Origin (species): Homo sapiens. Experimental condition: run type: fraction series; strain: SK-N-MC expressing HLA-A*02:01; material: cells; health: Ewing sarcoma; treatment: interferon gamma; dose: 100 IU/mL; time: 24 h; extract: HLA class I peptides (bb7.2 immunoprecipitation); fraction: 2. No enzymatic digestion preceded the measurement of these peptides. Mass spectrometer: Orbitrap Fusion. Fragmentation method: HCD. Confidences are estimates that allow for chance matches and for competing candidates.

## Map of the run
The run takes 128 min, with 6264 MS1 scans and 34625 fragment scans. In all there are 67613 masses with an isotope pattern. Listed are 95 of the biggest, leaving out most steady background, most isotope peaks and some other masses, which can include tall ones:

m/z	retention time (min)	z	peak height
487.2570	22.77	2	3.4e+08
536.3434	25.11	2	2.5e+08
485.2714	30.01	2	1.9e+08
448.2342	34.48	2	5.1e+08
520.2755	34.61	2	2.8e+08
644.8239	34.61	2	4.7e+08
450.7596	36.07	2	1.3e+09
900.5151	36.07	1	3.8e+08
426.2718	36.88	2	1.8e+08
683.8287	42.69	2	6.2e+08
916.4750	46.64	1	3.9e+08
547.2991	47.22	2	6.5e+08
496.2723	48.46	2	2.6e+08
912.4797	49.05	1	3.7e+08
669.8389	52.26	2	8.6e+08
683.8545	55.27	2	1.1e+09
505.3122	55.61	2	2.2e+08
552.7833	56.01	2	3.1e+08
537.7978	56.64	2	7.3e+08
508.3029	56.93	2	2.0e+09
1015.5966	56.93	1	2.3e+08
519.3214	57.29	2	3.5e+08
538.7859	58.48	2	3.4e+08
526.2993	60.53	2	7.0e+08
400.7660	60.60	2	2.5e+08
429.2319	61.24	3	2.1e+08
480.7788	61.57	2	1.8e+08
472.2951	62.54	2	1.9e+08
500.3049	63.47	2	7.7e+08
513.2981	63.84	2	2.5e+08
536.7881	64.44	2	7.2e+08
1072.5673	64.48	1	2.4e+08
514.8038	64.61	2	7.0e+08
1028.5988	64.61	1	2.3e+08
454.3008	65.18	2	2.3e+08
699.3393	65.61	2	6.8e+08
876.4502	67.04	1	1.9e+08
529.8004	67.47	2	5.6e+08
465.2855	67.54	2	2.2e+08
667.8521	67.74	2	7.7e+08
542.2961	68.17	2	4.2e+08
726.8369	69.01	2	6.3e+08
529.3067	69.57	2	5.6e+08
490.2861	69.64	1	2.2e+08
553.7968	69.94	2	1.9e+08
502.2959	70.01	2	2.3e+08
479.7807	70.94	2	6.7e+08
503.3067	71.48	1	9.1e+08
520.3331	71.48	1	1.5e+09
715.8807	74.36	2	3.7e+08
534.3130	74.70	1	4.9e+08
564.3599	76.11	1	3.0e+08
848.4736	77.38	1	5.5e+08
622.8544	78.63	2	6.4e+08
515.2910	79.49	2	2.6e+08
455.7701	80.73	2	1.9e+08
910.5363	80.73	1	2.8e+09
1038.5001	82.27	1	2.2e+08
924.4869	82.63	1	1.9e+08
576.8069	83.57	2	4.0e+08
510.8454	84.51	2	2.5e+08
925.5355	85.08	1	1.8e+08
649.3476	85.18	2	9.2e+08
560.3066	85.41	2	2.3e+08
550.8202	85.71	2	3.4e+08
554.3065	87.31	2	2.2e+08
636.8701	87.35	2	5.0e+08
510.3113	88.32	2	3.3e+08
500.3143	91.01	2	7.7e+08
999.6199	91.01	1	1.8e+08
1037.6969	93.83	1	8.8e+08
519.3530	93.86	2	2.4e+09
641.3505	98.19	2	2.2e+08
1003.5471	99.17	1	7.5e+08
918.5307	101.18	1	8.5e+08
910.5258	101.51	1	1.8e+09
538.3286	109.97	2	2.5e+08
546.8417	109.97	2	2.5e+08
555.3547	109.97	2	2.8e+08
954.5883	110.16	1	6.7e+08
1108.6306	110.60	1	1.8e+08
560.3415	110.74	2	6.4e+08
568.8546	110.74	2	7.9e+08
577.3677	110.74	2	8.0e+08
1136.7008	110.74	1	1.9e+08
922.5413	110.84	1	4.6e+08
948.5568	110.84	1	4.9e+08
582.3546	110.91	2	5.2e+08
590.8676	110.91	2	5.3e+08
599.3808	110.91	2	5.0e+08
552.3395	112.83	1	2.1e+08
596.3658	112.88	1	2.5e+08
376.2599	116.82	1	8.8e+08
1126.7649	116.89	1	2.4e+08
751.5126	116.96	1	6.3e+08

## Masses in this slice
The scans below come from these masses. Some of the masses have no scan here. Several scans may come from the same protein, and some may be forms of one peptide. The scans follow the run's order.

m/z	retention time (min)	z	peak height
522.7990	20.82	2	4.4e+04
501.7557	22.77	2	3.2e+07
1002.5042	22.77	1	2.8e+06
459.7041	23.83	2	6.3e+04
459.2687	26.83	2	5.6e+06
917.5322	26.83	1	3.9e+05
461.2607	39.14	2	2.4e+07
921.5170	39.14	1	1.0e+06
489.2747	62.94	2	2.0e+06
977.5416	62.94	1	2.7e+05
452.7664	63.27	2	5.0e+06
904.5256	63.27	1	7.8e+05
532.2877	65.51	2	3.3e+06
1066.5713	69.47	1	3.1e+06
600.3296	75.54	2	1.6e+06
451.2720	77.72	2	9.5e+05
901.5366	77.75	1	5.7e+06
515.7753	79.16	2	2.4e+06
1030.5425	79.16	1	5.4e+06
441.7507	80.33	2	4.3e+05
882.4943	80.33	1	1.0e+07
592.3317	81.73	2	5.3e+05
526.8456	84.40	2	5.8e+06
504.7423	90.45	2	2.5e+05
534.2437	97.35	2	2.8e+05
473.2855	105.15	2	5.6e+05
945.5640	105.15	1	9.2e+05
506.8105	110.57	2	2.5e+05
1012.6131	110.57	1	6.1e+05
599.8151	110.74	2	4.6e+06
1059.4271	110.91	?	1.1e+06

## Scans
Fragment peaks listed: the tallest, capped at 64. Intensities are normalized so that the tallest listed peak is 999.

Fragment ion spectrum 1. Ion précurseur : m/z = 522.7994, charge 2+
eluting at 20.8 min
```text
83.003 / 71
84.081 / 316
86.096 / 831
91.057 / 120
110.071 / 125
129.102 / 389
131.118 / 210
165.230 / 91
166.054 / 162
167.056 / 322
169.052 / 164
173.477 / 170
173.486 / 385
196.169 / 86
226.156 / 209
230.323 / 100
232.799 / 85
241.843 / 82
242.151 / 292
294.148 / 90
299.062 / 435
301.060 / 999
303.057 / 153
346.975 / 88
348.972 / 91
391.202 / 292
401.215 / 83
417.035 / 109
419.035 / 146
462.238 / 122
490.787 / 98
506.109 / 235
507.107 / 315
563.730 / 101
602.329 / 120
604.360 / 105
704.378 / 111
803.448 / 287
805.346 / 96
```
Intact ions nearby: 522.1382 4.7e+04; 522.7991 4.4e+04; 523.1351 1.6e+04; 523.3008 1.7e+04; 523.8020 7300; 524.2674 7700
Peak identities: 166.054 [y1] | 294.148 [y2] | 391.202 [y3] | 462.238 [y4] | 704.378 [y6] | 803.448 [y7] | 242.151 [b2] | 84.081 [imm. K-NH3] | 86.096 [imm. L/I]
Call: IQVNKAPKM[+15.9949]
Certainty: secure

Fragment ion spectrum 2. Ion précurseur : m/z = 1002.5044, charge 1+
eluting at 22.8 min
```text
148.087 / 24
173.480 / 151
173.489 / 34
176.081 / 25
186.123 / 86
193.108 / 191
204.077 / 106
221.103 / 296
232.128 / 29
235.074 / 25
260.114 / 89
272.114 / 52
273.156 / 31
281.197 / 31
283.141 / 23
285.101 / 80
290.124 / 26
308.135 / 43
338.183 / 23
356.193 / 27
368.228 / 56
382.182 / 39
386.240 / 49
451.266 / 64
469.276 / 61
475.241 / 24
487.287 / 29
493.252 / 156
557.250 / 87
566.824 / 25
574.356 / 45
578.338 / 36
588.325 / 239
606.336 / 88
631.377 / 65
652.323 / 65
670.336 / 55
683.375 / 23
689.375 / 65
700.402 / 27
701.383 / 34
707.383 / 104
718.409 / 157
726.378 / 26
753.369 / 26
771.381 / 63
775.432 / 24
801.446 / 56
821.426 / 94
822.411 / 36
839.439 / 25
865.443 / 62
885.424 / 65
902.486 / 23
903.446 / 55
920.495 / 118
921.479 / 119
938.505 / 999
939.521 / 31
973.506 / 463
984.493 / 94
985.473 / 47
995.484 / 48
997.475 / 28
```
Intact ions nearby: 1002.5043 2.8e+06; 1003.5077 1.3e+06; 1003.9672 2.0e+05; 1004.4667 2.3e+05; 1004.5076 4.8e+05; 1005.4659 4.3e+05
Peak identities: 232.128 [y2] | 574.356 [y5] | 631.377 [y6] | 718.409 [y7] | 865.443 [y8] | 285.101 [b2] | 557.250 [b5] | 670.336 [b6] | 771.381 [b7] | 885.424 [b8] | 700.402 [y7-H2O] | 701.383 [y7-NH3] | 801.446 [y8-CH4SO] | 221.103 [b2-CH4SO] | 308.135 [b3-CH4SO] | 493.252 [b5-CH4SO] | 606.336 [b6-CH4SO] | 652.323 [b6-H2O] | 707.383 [b7-CH4SO] | 753.369 [b7-H2O] | 821.426 [b8-CH4SO] | 938.505 [precursor-CH4SO] | 984.493 [precursor-H2O] | 985.473 [precursor-NH3]
Call: HM[+15.9949]SGKLTNV
Certainty: secure

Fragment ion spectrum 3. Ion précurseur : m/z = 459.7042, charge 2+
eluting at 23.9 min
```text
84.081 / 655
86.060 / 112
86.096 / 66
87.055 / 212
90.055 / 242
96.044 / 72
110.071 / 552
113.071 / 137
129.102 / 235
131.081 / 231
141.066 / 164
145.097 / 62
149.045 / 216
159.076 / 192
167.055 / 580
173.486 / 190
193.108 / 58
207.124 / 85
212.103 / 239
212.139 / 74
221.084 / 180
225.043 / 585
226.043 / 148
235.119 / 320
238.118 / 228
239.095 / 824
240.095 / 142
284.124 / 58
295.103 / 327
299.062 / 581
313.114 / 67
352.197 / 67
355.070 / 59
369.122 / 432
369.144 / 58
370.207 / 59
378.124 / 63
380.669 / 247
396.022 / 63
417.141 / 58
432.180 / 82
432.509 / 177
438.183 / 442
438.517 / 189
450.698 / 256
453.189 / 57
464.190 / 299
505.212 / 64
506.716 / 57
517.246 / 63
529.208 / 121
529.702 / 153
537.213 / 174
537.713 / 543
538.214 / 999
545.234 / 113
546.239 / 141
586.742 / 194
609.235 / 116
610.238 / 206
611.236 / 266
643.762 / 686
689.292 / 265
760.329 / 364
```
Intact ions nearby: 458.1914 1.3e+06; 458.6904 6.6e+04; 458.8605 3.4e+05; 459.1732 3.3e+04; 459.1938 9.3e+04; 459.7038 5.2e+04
Peak identities: 370.207 [y3] | 517.246 [y4] | 689.292 [y6] | 760.329 [y7] | 380.669 [y7^2+] | 159.076 [b2] | 352.197 [y3-H2O] | 141.066 [b2-H2O] | 212.103 [b3-H2O] | 131.081 [a2] | 450.698 [precursor-H2O^2+] | 86.096 [imm. L/I] | 110.071 [imm. H]
Call: GTAGDM[+15.9949]HTL
Certainty: favoured

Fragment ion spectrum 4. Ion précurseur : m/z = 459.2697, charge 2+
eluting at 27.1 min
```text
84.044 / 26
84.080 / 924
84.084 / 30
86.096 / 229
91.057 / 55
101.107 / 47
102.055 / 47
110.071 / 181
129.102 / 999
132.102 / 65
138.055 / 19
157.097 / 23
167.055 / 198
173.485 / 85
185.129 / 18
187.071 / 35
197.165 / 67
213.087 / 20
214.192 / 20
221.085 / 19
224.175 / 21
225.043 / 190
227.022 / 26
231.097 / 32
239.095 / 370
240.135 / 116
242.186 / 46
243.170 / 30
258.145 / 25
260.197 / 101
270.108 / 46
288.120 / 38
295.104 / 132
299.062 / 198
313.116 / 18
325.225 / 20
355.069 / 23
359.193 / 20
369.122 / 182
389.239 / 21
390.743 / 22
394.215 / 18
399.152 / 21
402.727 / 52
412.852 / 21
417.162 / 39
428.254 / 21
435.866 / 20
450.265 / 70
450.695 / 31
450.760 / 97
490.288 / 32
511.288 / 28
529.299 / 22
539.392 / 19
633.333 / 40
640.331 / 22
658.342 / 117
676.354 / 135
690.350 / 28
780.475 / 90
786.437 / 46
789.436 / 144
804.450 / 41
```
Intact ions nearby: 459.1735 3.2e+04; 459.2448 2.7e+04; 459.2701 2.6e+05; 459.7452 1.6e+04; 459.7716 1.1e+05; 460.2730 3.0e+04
Peak identities: 132.102 [y1] | 260.197 [y2] | 389.239 [y3] | 490.288 [y4] | 676.354 [y6] | 789.436 [y7] | 242.186 [b2] | 428.254 [b4] | 529.299 [b5] | 658.342 [b6] | 786.437 [b7] | 243.170 [y2-NH3] | 224.175 [b2-H2O] | 511.288 [b5-H2O] | 640.331 [b6-H2O] | 101.107 [a1] | 214.192 [a2] | 450.265 [precursor-H2O^2+] | 450.760 [precursor-NH3^2+] | 270.108 [internal GET-H2O] | 288.120 [internal GET] | 359.193 [internal TEK] | 417.162 [internal GETE] | 84.044 [imm. E-H2O] | 84.080 [imm. K-NH3] | 86.096 [imm. L/I] | 102.055 [imm. E]
Call: KLGETEKL
Certainty: secure

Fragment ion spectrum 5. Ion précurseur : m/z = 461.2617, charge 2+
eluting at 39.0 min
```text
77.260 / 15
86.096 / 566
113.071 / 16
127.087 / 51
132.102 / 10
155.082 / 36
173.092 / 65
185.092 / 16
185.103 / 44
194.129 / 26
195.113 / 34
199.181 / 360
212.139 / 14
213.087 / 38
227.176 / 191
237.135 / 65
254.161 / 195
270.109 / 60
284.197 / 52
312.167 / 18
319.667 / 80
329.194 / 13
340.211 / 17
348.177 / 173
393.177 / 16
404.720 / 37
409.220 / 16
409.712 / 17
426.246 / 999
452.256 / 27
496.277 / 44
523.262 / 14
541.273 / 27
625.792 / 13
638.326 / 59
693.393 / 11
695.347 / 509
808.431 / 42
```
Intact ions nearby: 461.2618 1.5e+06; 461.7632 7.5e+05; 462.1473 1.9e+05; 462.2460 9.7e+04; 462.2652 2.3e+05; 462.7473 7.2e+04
Peak identities: 173.092 [y2] | 329.194 [y3] | 426.246 [y4] | 541.273 [y5] | 638.326 [y6] | 319.667 [y6^2+] | 695.347 [y7] | 348.177 [y7^2+] | 808.431 [y8] | 404.720 [y8^2+] | 227.176 [b2] | 284.197 [b3] | 496.277 [b5] | 155.082 [y2-H2O] | 312.167 [y3-NH3] | 409.220 [y4-NH3] | 523.262 [y5-H2O] | 199.181 [a2] | 452.256 [precursor-H2O^2+] | 185.092 [internal PD-CO] | 213.087 [internal PD] | 254.161 [internal PR] | 270.109 [internal GPD] | 86.096 [imm. L/I]
Call: LLGPDPRPG
Certainty: secure

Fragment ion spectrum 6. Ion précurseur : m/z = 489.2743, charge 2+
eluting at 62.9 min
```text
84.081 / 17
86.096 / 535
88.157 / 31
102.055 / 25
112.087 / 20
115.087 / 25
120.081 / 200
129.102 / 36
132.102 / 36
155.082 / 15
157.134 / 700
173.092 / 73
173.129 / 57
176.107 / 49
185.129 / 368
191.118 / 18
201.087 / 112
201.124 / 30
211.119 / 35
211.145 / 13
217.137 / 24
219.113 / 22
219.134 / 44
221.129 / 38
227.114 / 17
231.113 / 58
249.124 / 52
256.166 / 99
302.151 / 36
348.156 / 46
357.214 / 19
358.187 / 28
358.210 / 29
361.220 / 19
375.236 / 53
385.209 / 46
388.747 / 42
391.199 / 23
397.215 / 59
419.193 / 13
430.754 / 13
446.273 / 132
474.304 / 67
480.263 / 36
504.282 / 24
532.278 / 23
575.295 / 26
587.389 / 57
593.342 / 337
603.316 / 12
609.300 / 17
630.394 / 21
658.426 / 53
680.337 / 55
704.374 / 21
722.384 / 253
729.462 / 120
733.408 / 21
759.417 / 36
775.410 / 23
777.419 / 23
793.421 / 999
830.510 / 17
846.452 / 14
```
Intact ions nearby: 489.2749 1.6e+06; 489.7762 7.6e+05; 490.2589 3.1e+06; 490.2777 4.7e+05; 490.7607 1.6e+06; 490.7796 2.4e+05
Peak identities: 132.102 [y1] | 219.134 [y2] | 375.236 [y3] | 446.273 [y4] | 593.342 [y5] | 722.384 [y6] | 793.421 [y7] | 397.215 [y7^2+] | 185.129 [b2] | 256.166 [b3] | 385.209 [b4] | 532.278 [b5] | 603.316 [b6] | 759.417 [b7] | 846.452 [b8] | 201.124 [y2-H2O] | 358.210 [y3-NH3] | 704.374 [y6-H2O] | 775.410 [y7-H2O] | 157.134 [a2] | 357.214 [a4] | 173.092 [internal AE-CO] | 191.118 [internal FA-CO] | 201.087 [internal AE] | 219.113 [internal FA] | 348.156 [internal AEF] | 419.193 [internal AEFA] | 86.096 [imm. L/I] | 102.055 [imm. E] | 112.087 [imm. R-NH3] | 120.081 [imm. F]
Call: AIAEFARSL
Certainty: secure
Likely also present: FTAAIISRV, charge 2, m/z 489.29; its peaks: 249.124 [b2] | 361.220 [y3] | 391.199 [b4] | 474.304 [y4] | 504.282 [b5] | 587.389 [y5] | 658.426 [y6] | 729.462 [y7] | 830.510 [y8]

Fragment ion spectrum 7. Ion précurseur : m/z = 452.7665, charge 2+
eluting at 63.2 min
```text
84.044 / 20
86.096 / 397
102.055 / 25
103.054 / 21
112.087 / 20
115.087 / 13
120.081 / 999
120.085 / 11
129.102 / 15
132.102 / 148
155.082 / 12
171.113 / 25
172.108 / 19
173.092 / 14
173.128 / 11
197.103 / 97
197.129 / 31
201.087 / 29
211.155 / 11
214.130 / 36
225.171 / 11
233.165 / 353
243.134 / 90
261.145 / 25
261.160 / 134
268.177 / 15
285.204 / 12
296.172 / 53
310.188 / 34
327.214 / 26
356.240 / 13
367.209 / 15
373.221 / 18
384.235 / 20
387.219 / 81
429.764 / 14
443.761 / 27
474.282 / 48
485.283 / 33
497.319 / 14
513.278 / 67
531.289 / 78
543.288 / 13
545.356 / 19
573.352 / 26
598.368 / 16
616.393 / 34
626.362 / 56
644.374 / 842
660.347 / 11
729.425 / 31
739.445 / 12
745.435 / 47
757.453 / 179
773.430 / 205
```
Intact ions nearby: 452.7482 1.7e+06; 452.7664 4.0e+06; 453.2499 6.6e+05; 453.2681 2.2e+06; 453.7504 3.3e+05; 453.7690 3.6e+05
Peak identities: 132.102 [y1] | 261.145 [y2] | 644.374 [y6] | 757.453 [y7] | 261.160 [b2] | 474.282 [b4] | 573.352 [b5] | 773.430 [b7] | 387.219 [b7^2+] | 243.134 [y2-H2O] | 626.362 [y6-H2O] | 739.445 [y7-H2O] | 233.165 [a2] | 545.356 [a5] | 745.435 [a7] | 443.761 [precursor-H2O^2+] | 171.113 [internal LG] | 173.092 [internal AE-CO] | 201.087 [internal AE] | 214.130 [internal GR] | 327.214 [internal LGR] | 384.235 [internal GRVA] | 84.044 [imm. E-H2O] | 86.096 [imm. L/I] | 102.055 [imm. E] | 112.087 [imm. R-NH3] | 120.081 [imm. F]
Call: FLGRVAEL
Certainty: secure

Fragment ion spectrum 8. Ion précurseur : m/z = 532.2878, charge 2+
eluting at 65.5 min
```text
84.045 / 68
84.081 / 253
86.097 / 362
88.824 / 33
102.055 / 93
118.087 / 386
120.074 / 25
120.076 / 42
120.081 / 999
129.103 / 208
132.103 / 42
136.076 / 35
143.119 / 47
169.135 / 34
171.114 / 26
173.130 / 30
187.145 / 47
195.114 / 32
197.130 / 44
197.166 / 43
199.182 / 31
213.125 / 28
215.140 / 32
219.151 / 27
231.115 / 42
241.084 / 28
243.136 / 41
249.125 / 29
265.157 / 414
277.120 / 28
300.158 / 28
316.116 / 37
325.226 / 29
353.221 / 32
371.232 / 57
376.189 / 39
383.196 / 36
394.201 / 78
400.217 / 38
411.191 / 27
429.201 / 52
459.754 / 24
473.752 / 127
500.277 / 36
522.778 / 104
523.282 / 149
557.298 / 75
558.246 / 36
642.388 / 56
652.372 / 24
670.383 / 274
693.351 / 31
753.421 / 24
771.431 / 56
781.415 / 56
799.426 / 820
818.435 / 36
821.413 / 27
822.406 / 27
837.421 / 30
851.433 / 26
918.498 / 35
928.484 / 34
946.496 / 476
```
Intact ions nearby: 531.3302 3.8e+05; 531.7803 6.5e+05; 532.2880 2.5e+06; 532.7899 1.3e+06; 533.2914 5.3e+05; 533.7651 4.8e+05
Peak identities: 118.087 [y1] | 265.157 [y2] | 394.201 [y3] | 693.351 [y6] | 371.232 [b3] | 500.277 [b4] | 557.298 [b5] | 670.383 [b6] | 799.426 [b7] | 400.217 [b7^2+] | 946.496 [b8] | 473.752 [b8^2+] | 376.189 [y3-H2O] | 353.221 [b3-H2O] | 652.372 [b6-H2O] | 781.415 [b7-H2O] | 928.484 [b8-H2O] | 642.388 [a6] | 771.431 [a7] | 918.498 [a8] | 523.282 [precursor-H2O^2+] | 143.119 [internal GI-CO] | 171.114 [internal GI] | 215.140 [internal IE-CO] | 243.136 [internal IE] | 249.125 [internal EF-CO] | 277.120 [internal EF] | 300.158 [internal EGI] | 316.116 [internal EEG] | 429.201 [internal IEEG] | 84.045 [imm. E-H2O] | 84.081 [imm. K-NH3] | 86.097 [imm. L/I] | 102.055 [imm. E] | 120.081 [imm. F]
Call: KIEEGIEFV
Certainty: secure

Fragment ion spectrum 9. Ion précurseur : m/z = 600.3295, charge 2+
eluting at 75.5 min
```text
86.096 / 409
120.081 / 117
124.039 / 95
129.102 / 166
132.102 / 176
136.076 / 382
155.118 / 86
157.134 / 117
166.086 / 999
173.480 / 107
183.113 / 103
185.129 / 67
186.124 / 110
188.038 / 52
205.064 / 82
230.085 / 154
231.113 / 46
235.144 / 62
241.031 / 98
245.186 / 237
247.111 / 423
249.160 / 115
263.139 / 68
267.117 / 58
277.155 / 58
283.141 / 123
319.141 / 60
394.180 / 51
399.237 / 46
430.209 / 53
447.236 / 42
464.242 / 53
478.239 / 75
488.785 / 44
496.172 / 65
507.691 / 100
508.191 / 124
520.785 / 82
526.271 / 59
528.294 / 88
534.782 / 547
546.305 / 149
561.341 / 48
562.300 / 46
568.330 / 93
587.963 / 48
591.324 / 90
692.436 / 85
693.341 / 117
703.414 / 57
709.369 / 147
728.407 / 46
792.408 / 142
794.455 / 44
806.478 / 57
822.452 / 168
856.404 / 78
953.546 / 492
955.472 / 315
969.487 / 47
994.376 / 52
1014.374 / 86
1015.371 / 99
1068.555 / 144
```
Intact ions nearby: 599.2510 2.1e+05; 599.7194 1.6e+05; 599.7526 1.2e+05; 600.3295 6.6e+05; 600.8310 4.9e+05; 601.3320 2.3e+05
Peak identities: 132.102 [y1] | 245.186 [y2] | 692.436 [y6] | 806.478 [y7] | 953.546 [y8] | 247.111 [b2] | 394.180 [b3] | 693.341 [b6] | 792.408 [b7] | 955.472 [b8] | 478.239 [b8^2+] | 1068.555 [b9] | 534.782 [b9^2+] | 183.113 [b2-CH4SO] | 728.407 [b7-CH4SO] | 526.271 [b9-NH3^2+] | 568.330 [precursor-CH4SO^2+] | 591.324 [precursor-H2O^2+] | 186.124 [internal GK] | 235.144 [internal VY-CO] | 249.160 [internal YL-CO] | 263.139 [internal VY] | 277.155 [internal YL] | 319.141 [internal FNG] | 399.237 [internal NGKV] | 447.236 [internal FNGK] | 86.096 [imm. L/I] | 120.081 [imm. F] | 136.076 [imm. Y]
Call: VM[+15.9949]FNGKVYLL
Certainty: secure

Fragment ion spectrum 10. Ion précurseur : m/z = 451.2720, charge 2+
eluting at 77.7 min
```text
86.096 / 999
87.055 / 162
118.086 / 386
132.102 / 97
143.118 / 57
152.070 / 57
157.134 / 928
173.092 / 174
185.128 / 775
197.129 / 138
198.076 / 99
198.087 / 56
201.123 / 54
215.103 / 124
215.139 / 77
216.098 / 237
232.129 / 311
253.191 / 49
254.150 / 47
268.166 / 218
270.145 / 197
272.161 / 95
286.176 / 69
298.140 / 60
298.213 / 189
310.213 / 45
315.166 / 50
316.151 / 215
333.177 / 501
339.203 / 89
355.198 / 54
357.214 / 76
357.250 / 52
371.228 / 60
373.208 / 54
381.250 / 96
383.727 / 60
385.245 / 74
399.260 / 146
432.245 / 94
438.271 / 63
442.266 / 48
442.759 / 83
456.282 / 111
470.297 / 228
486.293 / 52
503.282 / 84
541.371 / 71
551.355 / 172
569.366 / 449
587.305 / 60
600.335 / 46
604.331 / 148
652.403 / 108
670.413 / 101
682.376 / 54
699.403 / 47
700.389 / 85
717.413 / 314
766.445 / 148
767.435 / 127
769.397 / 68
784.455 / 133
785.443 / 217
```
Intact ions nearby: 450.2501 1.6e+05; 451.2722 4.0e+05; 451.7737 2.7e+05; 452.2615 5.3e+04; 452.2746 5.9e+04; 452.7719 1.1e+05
Peak identities: 118.086 [y1] | 232.129 [y2] | 333.177 [y3] | 432.245 [y4] | 503.282 [y5] | 604.331 [y6] | 717.413 [y7] | 185.128 [b2] | 298.213 [b3] | 399.260 [b4] | 470.297 [b5] | 569.366 [b6] | 670.413 [b7] | 784.455 [b8] | 215.103 [y2-NH3] | 315.166 [y3-H2O] | 316.151 [y3-NH3] | 587.305 [y6-NH3] | 699.403 [y7-H2O] | 700.389 [y7-NH3] | 381.250 [b4-H2O] | 551.355 [b6-H2O] | 652.403 [b7-H2O] | 766.445 [b8-H2O] | 767.435 [b8-NH3] | 157.134 [a2] | 541.371 [a6] | 442.266 [precursor-H2O^2+] | 442.759 [precursor-NH3^2+] | 173.092 [internal TA] | 197.129 [internal LT-H2O] | 198.087 [internal TN-H2O] | 201.123 [internal VT] | 215.139 [internal LT] | 216.098 [internal TN] | 254.150 [internal TAV-H2O] | 268.166 [internal LTA-H2O] | 272.161 [internal TAV] | 286.176 [internal LTA] | 373.208 [internal TAVT] | 385.245 [internal LTAV] | 86.096 [imm. L/I] | 87.055 [imm. N]
Call: ALLTAVTNV
Certainty: secure

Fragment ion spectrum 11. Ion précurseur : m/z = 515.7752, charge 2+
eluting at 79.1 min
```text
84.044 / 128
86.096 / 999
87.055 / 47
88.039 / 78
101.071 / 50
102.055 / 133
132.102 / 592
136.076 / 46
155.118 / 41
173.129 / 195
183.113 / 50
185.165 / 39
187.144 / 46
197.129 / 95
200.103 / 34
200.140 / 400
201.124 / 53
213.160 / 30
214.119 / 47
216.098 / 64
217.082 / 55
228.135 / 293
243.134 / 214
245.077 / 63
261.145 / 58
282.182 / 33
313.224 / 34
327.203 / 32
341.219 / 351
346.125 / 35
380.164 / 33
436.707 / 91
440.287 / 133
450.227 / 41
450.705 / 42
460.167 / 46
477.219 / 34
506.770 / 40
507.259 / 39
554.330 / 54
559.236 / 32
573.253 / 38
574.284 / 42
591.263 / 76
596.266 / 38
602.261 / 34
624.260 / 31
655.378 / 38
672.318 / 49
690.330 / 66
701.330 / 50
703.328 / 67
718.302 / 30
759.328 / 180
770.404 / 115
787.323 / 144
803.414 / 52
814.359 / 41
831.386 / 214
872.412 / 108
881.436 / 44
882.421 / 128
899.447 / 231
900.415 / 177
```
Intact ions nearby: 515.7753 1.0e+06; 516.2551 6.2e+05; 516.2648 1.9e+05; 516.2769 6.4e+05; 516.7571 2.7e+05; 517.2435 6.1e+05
Peak identities: 132.102 [y1] | 261.145 [y2] | 477.219 [y4] | 591.263 [y5] | 690.330 [y6] | 803.414 [y7] | 228.135 [b2] | 341.219 [b3] | 440.287 [b4] | 554.330 [b5] | 655.378 [b6] | 770.404 [b7] | 899.447 [b8] | 243.134 [y2-H2O] | 573.253 [y5-H2O] | 672.318 [y6-H2O] | 881.436 [b8-H2O] | 882.421 [b8-NH3] | 87.055 [a1] | 200.140 [a2] | 313.224 [a3] | 506.770 [precursor-H2O^2+] | 507.259 [precursor-NH3^2+] | 185.165 [internal IV-CO] | 213.160 [internal IV] | 214.119 [internal VN] | 216.098 [internal NT] | 217.082 [internal TD] | 245.077 [internal DE] | 327.203 [internal IVN] | 346.125 [internal TDE] | 460.167 [internal NTDE] | 84.044 [imm. E-H2O] | 86.096 [imm. L/I] | 88.039 [imm. D] | 102.055 [imm. E]
Call: NLIVNTDEL
Certainty: secure

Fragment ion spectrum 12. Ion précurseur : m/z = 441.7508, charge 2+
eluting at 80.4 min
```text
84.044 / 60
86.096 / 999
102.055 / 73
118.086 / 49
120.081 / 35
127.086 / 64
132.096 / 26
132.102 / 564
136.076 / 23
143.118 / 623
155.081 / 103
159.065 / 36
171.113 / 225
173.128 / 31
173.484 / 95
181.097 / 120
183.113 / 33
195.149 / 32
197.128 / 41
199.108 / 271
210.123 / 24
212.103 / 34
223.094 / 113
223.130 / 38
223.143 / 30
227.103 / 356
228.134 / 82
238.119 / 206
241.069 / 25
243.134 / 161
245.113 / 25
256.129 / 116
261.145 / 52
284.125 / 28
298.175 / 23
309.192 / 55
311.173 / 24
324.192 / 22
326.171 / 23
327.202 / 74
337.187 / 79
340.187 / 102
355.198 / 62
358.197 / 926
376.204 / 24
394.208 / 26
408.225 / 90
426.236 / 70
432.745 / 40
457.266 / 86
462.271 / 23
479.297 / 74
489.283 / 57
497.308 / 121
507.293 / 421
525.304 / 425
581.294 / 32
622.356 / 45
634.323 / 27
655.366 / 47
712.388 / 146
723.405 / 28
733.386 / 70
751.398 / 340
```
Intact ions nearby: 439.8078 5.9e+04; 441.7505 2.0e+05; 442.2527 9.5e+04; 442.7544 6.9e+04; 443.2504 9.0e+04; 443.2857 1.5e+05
Peak identities: 132.102 [y1] | 261.145 [y2] | 358.197 [y3] | 457.266 [y4] | 655.366 [y6] | 712.388 [y7] | 171.113 [b2] | 228.134 [b3] | 426.236 [b5] | 525.304 [b6] | 622.356 [b7] | 751.398 [b8] | 243.134 [y2-H2O] | 340.187 [y3-H2O] | 210.123 [b3-H2O] | 408.225 [b5-H2O] | 507.293 [b6-H2O] | 733.386 [b8-H2O] | 143.118 [a2] | 497.308 [a6] | 723.405 [a8] | 432.745 [precursor-H2O^2+] | 127.086 [internal GP-CO] | 155.081 [internal GP] | 181.097 [internal PT-H2O] | 197.128 [internal VP] | 199.108 [internal PT] | 227.103 [internal PE] | 238.119 [internal GPT-H2O] | 256.129 [internal GPT] | 298.175 [internal PTV] | 326.171 [internal VPE] | 355.198 [internal GPTV] | 84.044 [imm. E-H2O] | 86.096 [imm. L/I] | 102.055 [imm. E]
Call: GLGPTVPEL
Certainty: secure

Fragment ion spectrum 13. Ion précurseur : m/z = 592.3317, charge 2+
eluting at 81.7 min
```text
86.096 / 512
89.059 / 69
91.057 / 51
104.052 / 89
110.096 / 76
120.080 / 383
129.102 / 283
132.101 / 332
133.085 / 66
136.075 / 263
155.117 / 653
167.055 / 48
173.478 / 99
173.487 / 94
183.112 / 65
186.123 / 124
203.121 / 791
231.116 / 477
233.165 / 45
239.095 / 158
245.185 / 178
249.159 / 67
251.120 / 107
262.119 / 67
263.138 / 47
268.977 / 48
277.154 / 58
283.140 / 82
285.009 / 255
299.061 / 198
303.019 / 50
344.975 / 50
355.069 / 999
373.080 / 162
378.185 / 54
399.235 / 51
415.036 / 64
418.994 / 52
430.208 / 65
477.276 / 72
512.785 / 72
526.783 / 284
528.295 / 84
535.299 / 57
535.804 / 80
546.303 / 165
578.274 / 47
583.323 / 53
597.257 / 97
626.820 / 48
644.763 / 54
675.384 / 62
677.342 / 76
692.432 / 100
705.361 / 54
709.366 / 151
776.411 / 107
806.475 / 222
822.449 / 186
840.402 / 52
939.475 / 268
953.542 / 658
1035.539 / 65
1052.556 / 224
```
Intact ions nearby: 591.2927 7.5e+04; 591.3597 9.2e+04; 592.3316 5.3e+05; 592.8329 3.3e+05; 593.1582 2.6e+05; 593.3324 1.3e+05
Against scan 9, this peptide measures about 16.00 Da lighter. The peaks in common include scan 9's y1, y2, y6, y7 and y8. Shifted by that mass: that scan's b2 to 231.116, b3 to 378.185, b6 to 677.342, b7 to 776.411, b8 to 939.475.
Peak identities: 132.101 [y1] | 245.185 [y2] | 692.432 [y6] | 806.475 [y7] | 953.542 [y8] | 477.276 [y8^2+] | 231.116 [b2] | 378.185 [b3] | 677.342 [b6] | 776.411 [b7] | 939.475 [b8] | 1052.556 [b9] | 526.783 [b9^2+] | 1035.539 [b9-NH3] | 203.121 [a2] | 583.323 [precursor-H2O^2+] | 186.123 [internal GK] | 249.159 [internal YL-CO] | 262.119 [internal FN] | 263.138 [internal VY] | 277.154 [internal YL] | 399.235 [internal NGKV] | 86.096 [imm. L/I] | 104.052 [imm. M] | 120.080 [imm. F] | 136.075 [imm. Y]
Call: VMFNGKVYLL
Certainty: secure

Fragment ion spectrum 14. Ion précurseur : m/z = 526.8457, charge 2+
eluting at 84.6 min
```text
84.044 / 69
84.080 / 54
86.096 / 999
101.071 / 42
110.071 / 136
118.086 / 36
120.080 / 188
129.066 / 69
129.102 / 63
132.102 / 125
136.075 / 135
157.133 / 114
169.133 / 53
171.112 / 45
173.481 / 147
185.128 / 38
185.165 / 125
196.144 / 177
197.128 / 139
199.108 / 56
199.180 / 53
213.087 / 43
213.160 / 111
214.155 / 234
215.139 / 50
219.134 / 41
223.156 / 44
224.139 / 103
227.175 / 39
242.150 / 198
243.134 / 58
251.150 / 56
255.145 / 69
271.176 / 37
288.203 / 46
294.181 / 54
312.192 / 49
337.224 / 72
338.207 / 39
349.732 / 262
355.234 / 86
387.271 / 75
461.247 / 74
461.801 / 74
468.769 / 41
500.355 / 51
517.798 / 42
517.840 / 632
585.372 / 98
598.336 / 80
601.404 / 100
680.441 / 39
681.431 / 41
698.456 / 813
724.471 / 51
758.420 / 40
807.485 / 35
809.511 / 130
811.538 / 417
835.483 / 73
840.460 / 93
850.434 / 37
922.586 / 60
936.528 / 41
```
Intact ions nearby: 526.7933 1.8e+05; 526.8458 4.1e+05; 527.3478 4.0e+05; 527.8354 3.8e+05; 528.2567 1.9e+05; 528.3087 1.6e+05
Peak identities: 132.102 [y1] | 288.203 [y2] | 387.271 [y3] | 500.355 [y4] | 601.404 [y5] | 698.456 [y6] | 349.732 [y6^2+] | 811.538 [y7] | 242.150 [b2] | 355.234 [b3] | 271.176 [y2-NH3] | 680.441 [y6-H2O] | 681.431 [y6-NH3] | 224.139 [b2-H2O] | 337.224 [b3-H2O] | 338.207 [b3-NH3] | 101.071 [a1] | 214.155 [a2] | 517.840 [precursor-H2O^2+] | 171.112 [internal PT-CO] | 185.165 [internal LV-CO] | 197.128 [internal TL-H2O] | 199.108 [internal PT] | 199.180 [internal IL-CO] | 213.160 [internal LV] | 215.139 [internal TL] | 227.175 [internal IL] | 294.181 [internal LPT-H2O] | 312.192 [internal LPT] | 84.044 [imm. Q-NH3] | 86.096 [imm. L/I]
Call: QILPTLVRL
Certainty: secure

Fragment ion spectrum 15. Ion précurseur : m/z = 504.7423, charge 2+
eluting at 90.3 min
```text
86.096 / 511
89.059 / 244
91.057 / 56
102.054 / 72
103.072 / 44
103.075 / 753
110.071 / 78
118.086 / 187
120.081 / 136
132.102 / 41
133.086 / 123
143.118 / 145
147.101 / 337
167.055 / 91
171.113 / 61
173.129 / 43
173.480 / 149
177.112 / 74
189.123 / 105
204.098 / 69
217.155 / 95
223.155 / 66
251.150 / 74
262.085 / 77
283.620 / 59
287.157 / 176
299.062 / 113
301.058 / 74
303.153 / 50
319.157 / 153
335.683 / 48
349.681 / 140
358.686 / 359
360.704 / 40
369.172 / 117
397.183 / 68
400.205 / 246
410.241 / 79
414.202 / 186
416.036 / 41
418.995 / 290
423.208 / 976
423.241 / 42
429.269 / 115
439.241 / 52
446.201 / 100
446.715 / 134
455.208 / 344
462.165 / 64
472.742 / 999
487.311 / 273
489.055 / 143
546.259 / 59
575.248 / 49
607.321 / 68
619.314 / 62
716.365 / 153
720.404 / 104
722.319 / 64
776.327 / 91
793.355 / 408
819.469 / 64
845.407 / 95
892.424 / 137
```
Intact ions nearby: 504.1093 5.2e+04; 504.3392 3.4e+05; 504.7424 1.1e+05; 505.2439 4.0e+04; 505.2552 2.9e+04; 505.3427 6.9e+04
Peak identities: -
Call: unidentified
A peptide near this m/z would explain some peaks: NM[+15.9949]AELFAVV, charge 2, m/z 505.26; its peaks: 118.086 [y1] | 217.155 [y2] | 262.085 [b2] | 462.165 [b4] | 575.248 [b5] | 722.319 [b6] | 793.355 [b7] | 892.424 [b8]

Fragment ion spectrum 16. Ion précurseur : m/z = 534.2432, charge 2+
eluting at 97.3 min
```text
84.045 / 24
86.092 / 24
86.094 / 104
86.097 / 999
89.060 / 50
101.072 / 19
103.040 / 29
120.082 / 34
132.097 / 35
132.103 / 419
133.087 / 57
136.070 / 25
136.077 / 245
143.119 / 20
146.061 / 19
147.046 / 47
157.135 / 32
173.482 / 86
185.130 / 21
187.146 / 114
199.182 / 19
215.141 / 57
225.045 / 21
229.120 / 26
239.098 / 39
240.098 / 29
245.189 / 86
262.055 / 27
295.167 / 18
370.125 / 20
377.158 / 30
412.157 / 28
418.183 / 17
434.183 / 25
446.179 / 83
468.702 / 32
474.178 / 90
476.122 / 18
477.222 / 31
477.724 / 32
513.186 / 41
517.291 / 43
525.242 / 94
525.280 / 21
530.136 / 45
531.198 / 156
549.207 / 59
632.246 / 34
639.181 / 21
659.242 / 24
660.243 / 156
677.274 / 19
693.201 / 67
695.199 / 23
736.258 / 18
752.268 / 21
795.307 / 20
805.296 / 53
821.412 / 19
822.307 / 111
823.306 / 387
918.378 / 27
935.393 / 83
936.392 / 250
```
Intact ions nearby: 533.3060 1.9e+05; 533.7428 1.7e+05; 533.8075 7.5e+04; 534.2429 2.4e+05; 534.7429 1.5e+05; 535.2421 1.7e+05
Peak identities: -
Call: no peptide assigned

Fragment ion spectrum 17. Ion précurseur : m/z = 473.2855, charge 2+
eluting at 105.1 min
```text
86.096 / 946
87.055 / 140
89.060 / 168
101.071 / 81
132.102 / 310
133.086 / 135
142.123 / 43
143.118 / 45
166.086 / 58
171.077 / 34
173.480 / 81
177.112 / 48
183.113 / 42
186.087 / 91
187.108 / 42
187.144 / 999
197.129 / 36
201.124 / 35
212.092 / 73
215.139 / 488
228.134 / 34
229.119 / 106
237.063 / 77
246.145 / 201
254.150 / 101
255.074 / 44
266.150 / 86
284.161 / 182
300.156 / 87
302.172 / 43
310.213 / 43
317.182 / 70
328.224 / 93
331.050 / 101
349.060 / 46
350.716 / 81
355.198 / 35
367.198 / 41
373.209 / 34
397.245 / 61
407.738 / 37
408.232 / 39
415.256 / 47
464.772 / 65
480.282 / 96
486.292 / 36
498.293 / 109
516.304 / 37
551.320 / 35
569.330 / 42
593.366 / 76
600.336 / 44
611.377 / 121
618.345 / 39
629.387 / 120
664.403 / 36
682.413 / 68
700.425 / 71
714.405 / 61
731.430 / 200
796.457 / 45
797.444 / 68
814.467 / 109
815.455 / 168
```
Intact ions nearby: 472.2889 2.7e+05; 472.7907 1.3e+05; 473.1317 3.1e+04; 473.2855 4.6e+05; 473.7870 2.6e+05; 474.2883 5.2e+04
Peak identities: 132.102 [y1] | 246.145 [y2] | 317.182 [y3] | 618.345 [y6] | 731.430 [y7] | 215.139 [b2] | 328.224 [b3] | 415.256 [b4] | 516.304 [b5] | 629.387 [b6] | 700.425 [b7] | 814.467 [b8] | 228.134 [y2-H2O] | 229.119 [y2-NH3] | 300.156 [y3-NH3] | 600.336 [y6-H2O] | 714.405 [y7-NH3] | 197.129 [b2-H2O] | 310.213 [b3-H2O] | 397.245 [b4-H2O] | 498.293 [b5-H2O] | 611.377 [b6-H2O] | 682.413 [b7-H2O] | 796.457 [b8-H2O] | 797.444 [b8-NH3] | 187.144 [a2] | 464.772 [precursor-NH3^2+] | 183.113 [internal LS-H2O] | 186.087 [internal AN] | 201.124 [internal LS] | 284.161 [internal LST-H2O] | 302.172 [internal LST] | 373.209 [internal STLA] | 86.096 [imm. L/I] | 87.055 [imm. N]
Call: TILSTLANL
Certainty: secure

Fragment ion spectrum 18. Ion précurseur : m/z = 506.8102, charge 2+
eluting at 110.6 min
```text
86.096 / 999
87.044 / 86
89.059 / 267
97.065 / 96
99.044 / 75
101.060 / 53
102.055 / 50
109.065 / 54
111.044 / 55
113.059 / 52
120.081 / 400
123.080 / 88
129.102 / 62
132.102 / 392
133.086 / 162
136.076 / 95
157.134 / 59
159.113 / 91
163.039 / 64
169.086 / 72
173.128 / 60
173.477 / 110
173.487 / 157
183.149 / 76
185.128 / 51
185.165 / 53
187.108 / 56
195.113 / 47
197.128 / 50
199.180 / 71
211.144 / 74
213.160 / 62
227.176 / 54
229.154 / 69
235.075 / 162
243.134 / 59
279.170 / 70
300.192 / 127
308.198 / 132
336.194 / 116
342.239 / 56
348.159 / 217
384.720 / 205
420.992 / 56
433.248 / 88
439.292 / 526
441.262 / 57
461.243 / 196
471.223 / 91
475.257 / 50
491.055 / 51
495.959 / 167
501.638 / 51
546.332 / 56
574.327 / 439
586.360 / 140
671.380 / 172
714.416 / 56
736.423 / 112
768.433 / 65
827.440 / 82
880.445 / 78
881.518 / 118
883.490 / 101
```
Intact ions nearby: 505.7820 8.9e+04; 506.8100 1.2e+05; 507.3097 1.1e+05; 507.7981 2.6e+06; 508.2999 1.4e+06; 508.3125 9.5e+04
Peak identities: 132.102 [y1] | 342.239 [y3] | 439.292 [y4] | 235.075 [b2] | 348.159 [b3] | 461.243 [b4] | 574.327 [b5] | 671.380 [b6] | 768.433 [b7] | 881.518 [b8] | 227.176 [y2-H2O] | 433.248 [a4] | 546.332 [a5] | 183.149 [internal LP-CO] | 195.113 [internal PP] | 211.144 [internal LP] | 308.198 [internal LPP] | 86.096 [imm. L/I]
Call: SM[+15.9949]LILPPLL
Certainty: secure

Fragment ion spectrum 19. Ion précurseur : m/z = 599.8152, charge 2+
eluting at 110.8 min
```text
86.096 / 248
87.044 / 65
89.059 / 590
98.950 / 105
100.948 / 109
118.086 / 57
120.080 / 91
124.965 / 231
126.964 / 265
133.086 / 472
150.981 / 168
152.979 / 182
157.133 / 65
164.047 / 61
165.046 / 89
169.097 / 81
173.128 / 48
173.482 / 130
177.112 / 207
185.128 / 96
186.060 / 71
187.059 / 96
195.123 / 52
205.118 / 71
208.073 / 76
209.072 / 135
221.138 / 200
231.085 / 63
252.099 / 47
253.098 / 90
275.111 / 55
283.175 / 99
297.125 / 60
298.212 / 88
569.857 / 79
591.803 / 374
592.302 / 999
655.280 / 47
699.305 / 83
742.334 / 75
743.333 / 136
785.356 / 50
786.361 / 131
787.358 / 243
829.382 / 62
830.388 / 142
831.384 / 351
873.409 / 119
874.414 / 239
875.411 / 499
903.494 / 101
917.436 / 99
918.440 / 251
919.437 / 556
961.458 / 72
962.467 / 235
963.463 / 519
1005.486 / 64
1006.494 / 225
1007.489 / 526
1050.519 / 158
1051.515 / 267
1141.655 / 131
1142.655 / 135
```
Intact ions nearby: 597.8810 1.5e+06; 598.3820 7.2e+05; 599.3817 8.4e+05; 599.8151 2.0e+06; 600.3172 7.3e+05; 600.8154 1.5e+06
Peak identities: -
Call: unidentified

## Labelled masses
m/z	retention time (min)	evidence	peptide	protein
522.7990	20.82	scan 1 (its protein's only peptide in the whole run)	IQVNKAPKM[+15.9949]	RPL17 (rests on one peptide)
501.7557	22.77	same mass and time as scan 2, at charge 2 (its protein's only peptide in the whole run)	HM[+15.9949]SGKLTNV	PRR11 (rests on one peptide)
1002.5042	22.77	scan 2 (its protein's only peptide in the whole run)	HM[+15.9949]SGKLTNV	PRR11 (rests on one peptide)
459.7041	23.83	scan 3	GTAGDM[+15.9949]HTL (uncertain)	TCF3, if the peptide is right
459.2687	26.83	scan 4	KLGETEKL	KPNA2
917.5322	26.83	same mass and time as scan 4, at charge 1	KLGETEKL	KPNA2
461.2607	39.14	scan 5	LLGPDPRPG	LEMD2
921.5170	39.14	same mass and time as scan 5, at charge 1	LLGPDPRPG	LEMD2
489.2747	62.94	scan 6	AIAEFARSL	TCP1
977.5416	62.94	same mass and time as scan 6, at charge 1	AIAEFARSL	TCP1
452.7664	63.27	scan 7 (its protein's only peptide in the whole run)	FLGRVAEL	RNF141 (rests on one peptide)
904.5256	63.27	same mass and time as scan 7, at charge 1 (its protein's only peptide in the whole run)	FLGRVAEL	RNF141 (rests on one peptide)
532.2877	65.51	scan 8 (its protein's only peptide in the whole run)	KIEEGIEFV	PPWD1 (rests on one peptide)
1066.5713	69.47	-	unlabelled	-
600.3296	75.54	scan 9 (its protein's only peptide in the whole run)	VM[+15.9949]FNGKVYLL	LRIF1 (rests on one peptide)
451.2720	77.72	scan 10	ALLTAVTNV	LEMD2
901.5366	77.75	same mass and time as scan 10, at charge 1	ALLTAVTNV	LEMD2
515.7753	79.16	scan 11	NLIVNTDEL	TCP1
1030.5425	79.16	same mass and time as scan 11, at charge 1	NLIVNTDEL	TCP1
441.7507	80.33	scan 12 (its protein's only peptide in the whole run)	GLGPTVPEL	ISOC2 (rests on one peptide)
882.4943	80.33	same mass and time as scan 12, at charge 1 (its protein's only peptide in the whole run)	GLGPTVPEL	ISOC2 (rests on one peptide)
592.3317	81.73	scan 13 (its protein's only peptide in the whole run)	VMFNGKVYLL	LRIF1 (rests on one peptide)
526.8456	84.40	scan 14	QILPTLVRL	KPNA2
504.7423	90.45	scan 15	unlabelled	-
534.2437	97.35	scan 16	unlabelled	-
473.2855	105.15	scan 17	TILSTLANL	TCP1
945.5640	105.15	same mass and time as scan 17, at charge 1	TILSTLANL	TCP1
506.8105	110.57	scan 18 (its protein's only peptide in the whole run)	SM[+15.9949]LILPPLL	KDM1B (rests on one peptide)
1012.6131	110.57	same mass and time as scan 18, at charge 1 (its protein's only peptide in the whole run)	SM[+15.9949]LILPPLL	KDM1B (rests on one peptide)
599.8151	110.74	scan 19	unlabelled	-
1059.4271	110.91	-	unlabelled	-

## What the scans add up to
- Scans 4 and 14: 2 peptides of Importin subunit alpha-1 (KPNA2, P52292). These scans cover residues 251-259 and 453-460 of its 529 residues.
- Scans 5 and 10: 2 peptides of LEM domain-containing protein 2 (LEMD2, Q8NC56). These scans cover residues 176-184 and 372-380 of its 503 residues.
- Scans 6, 11 and 17: 3 peptides of T-complex protein 1 subunit alpha (TCP1, P17987). These scans cover residues 135-143, 326-334 and 437-445 of its 556 residues.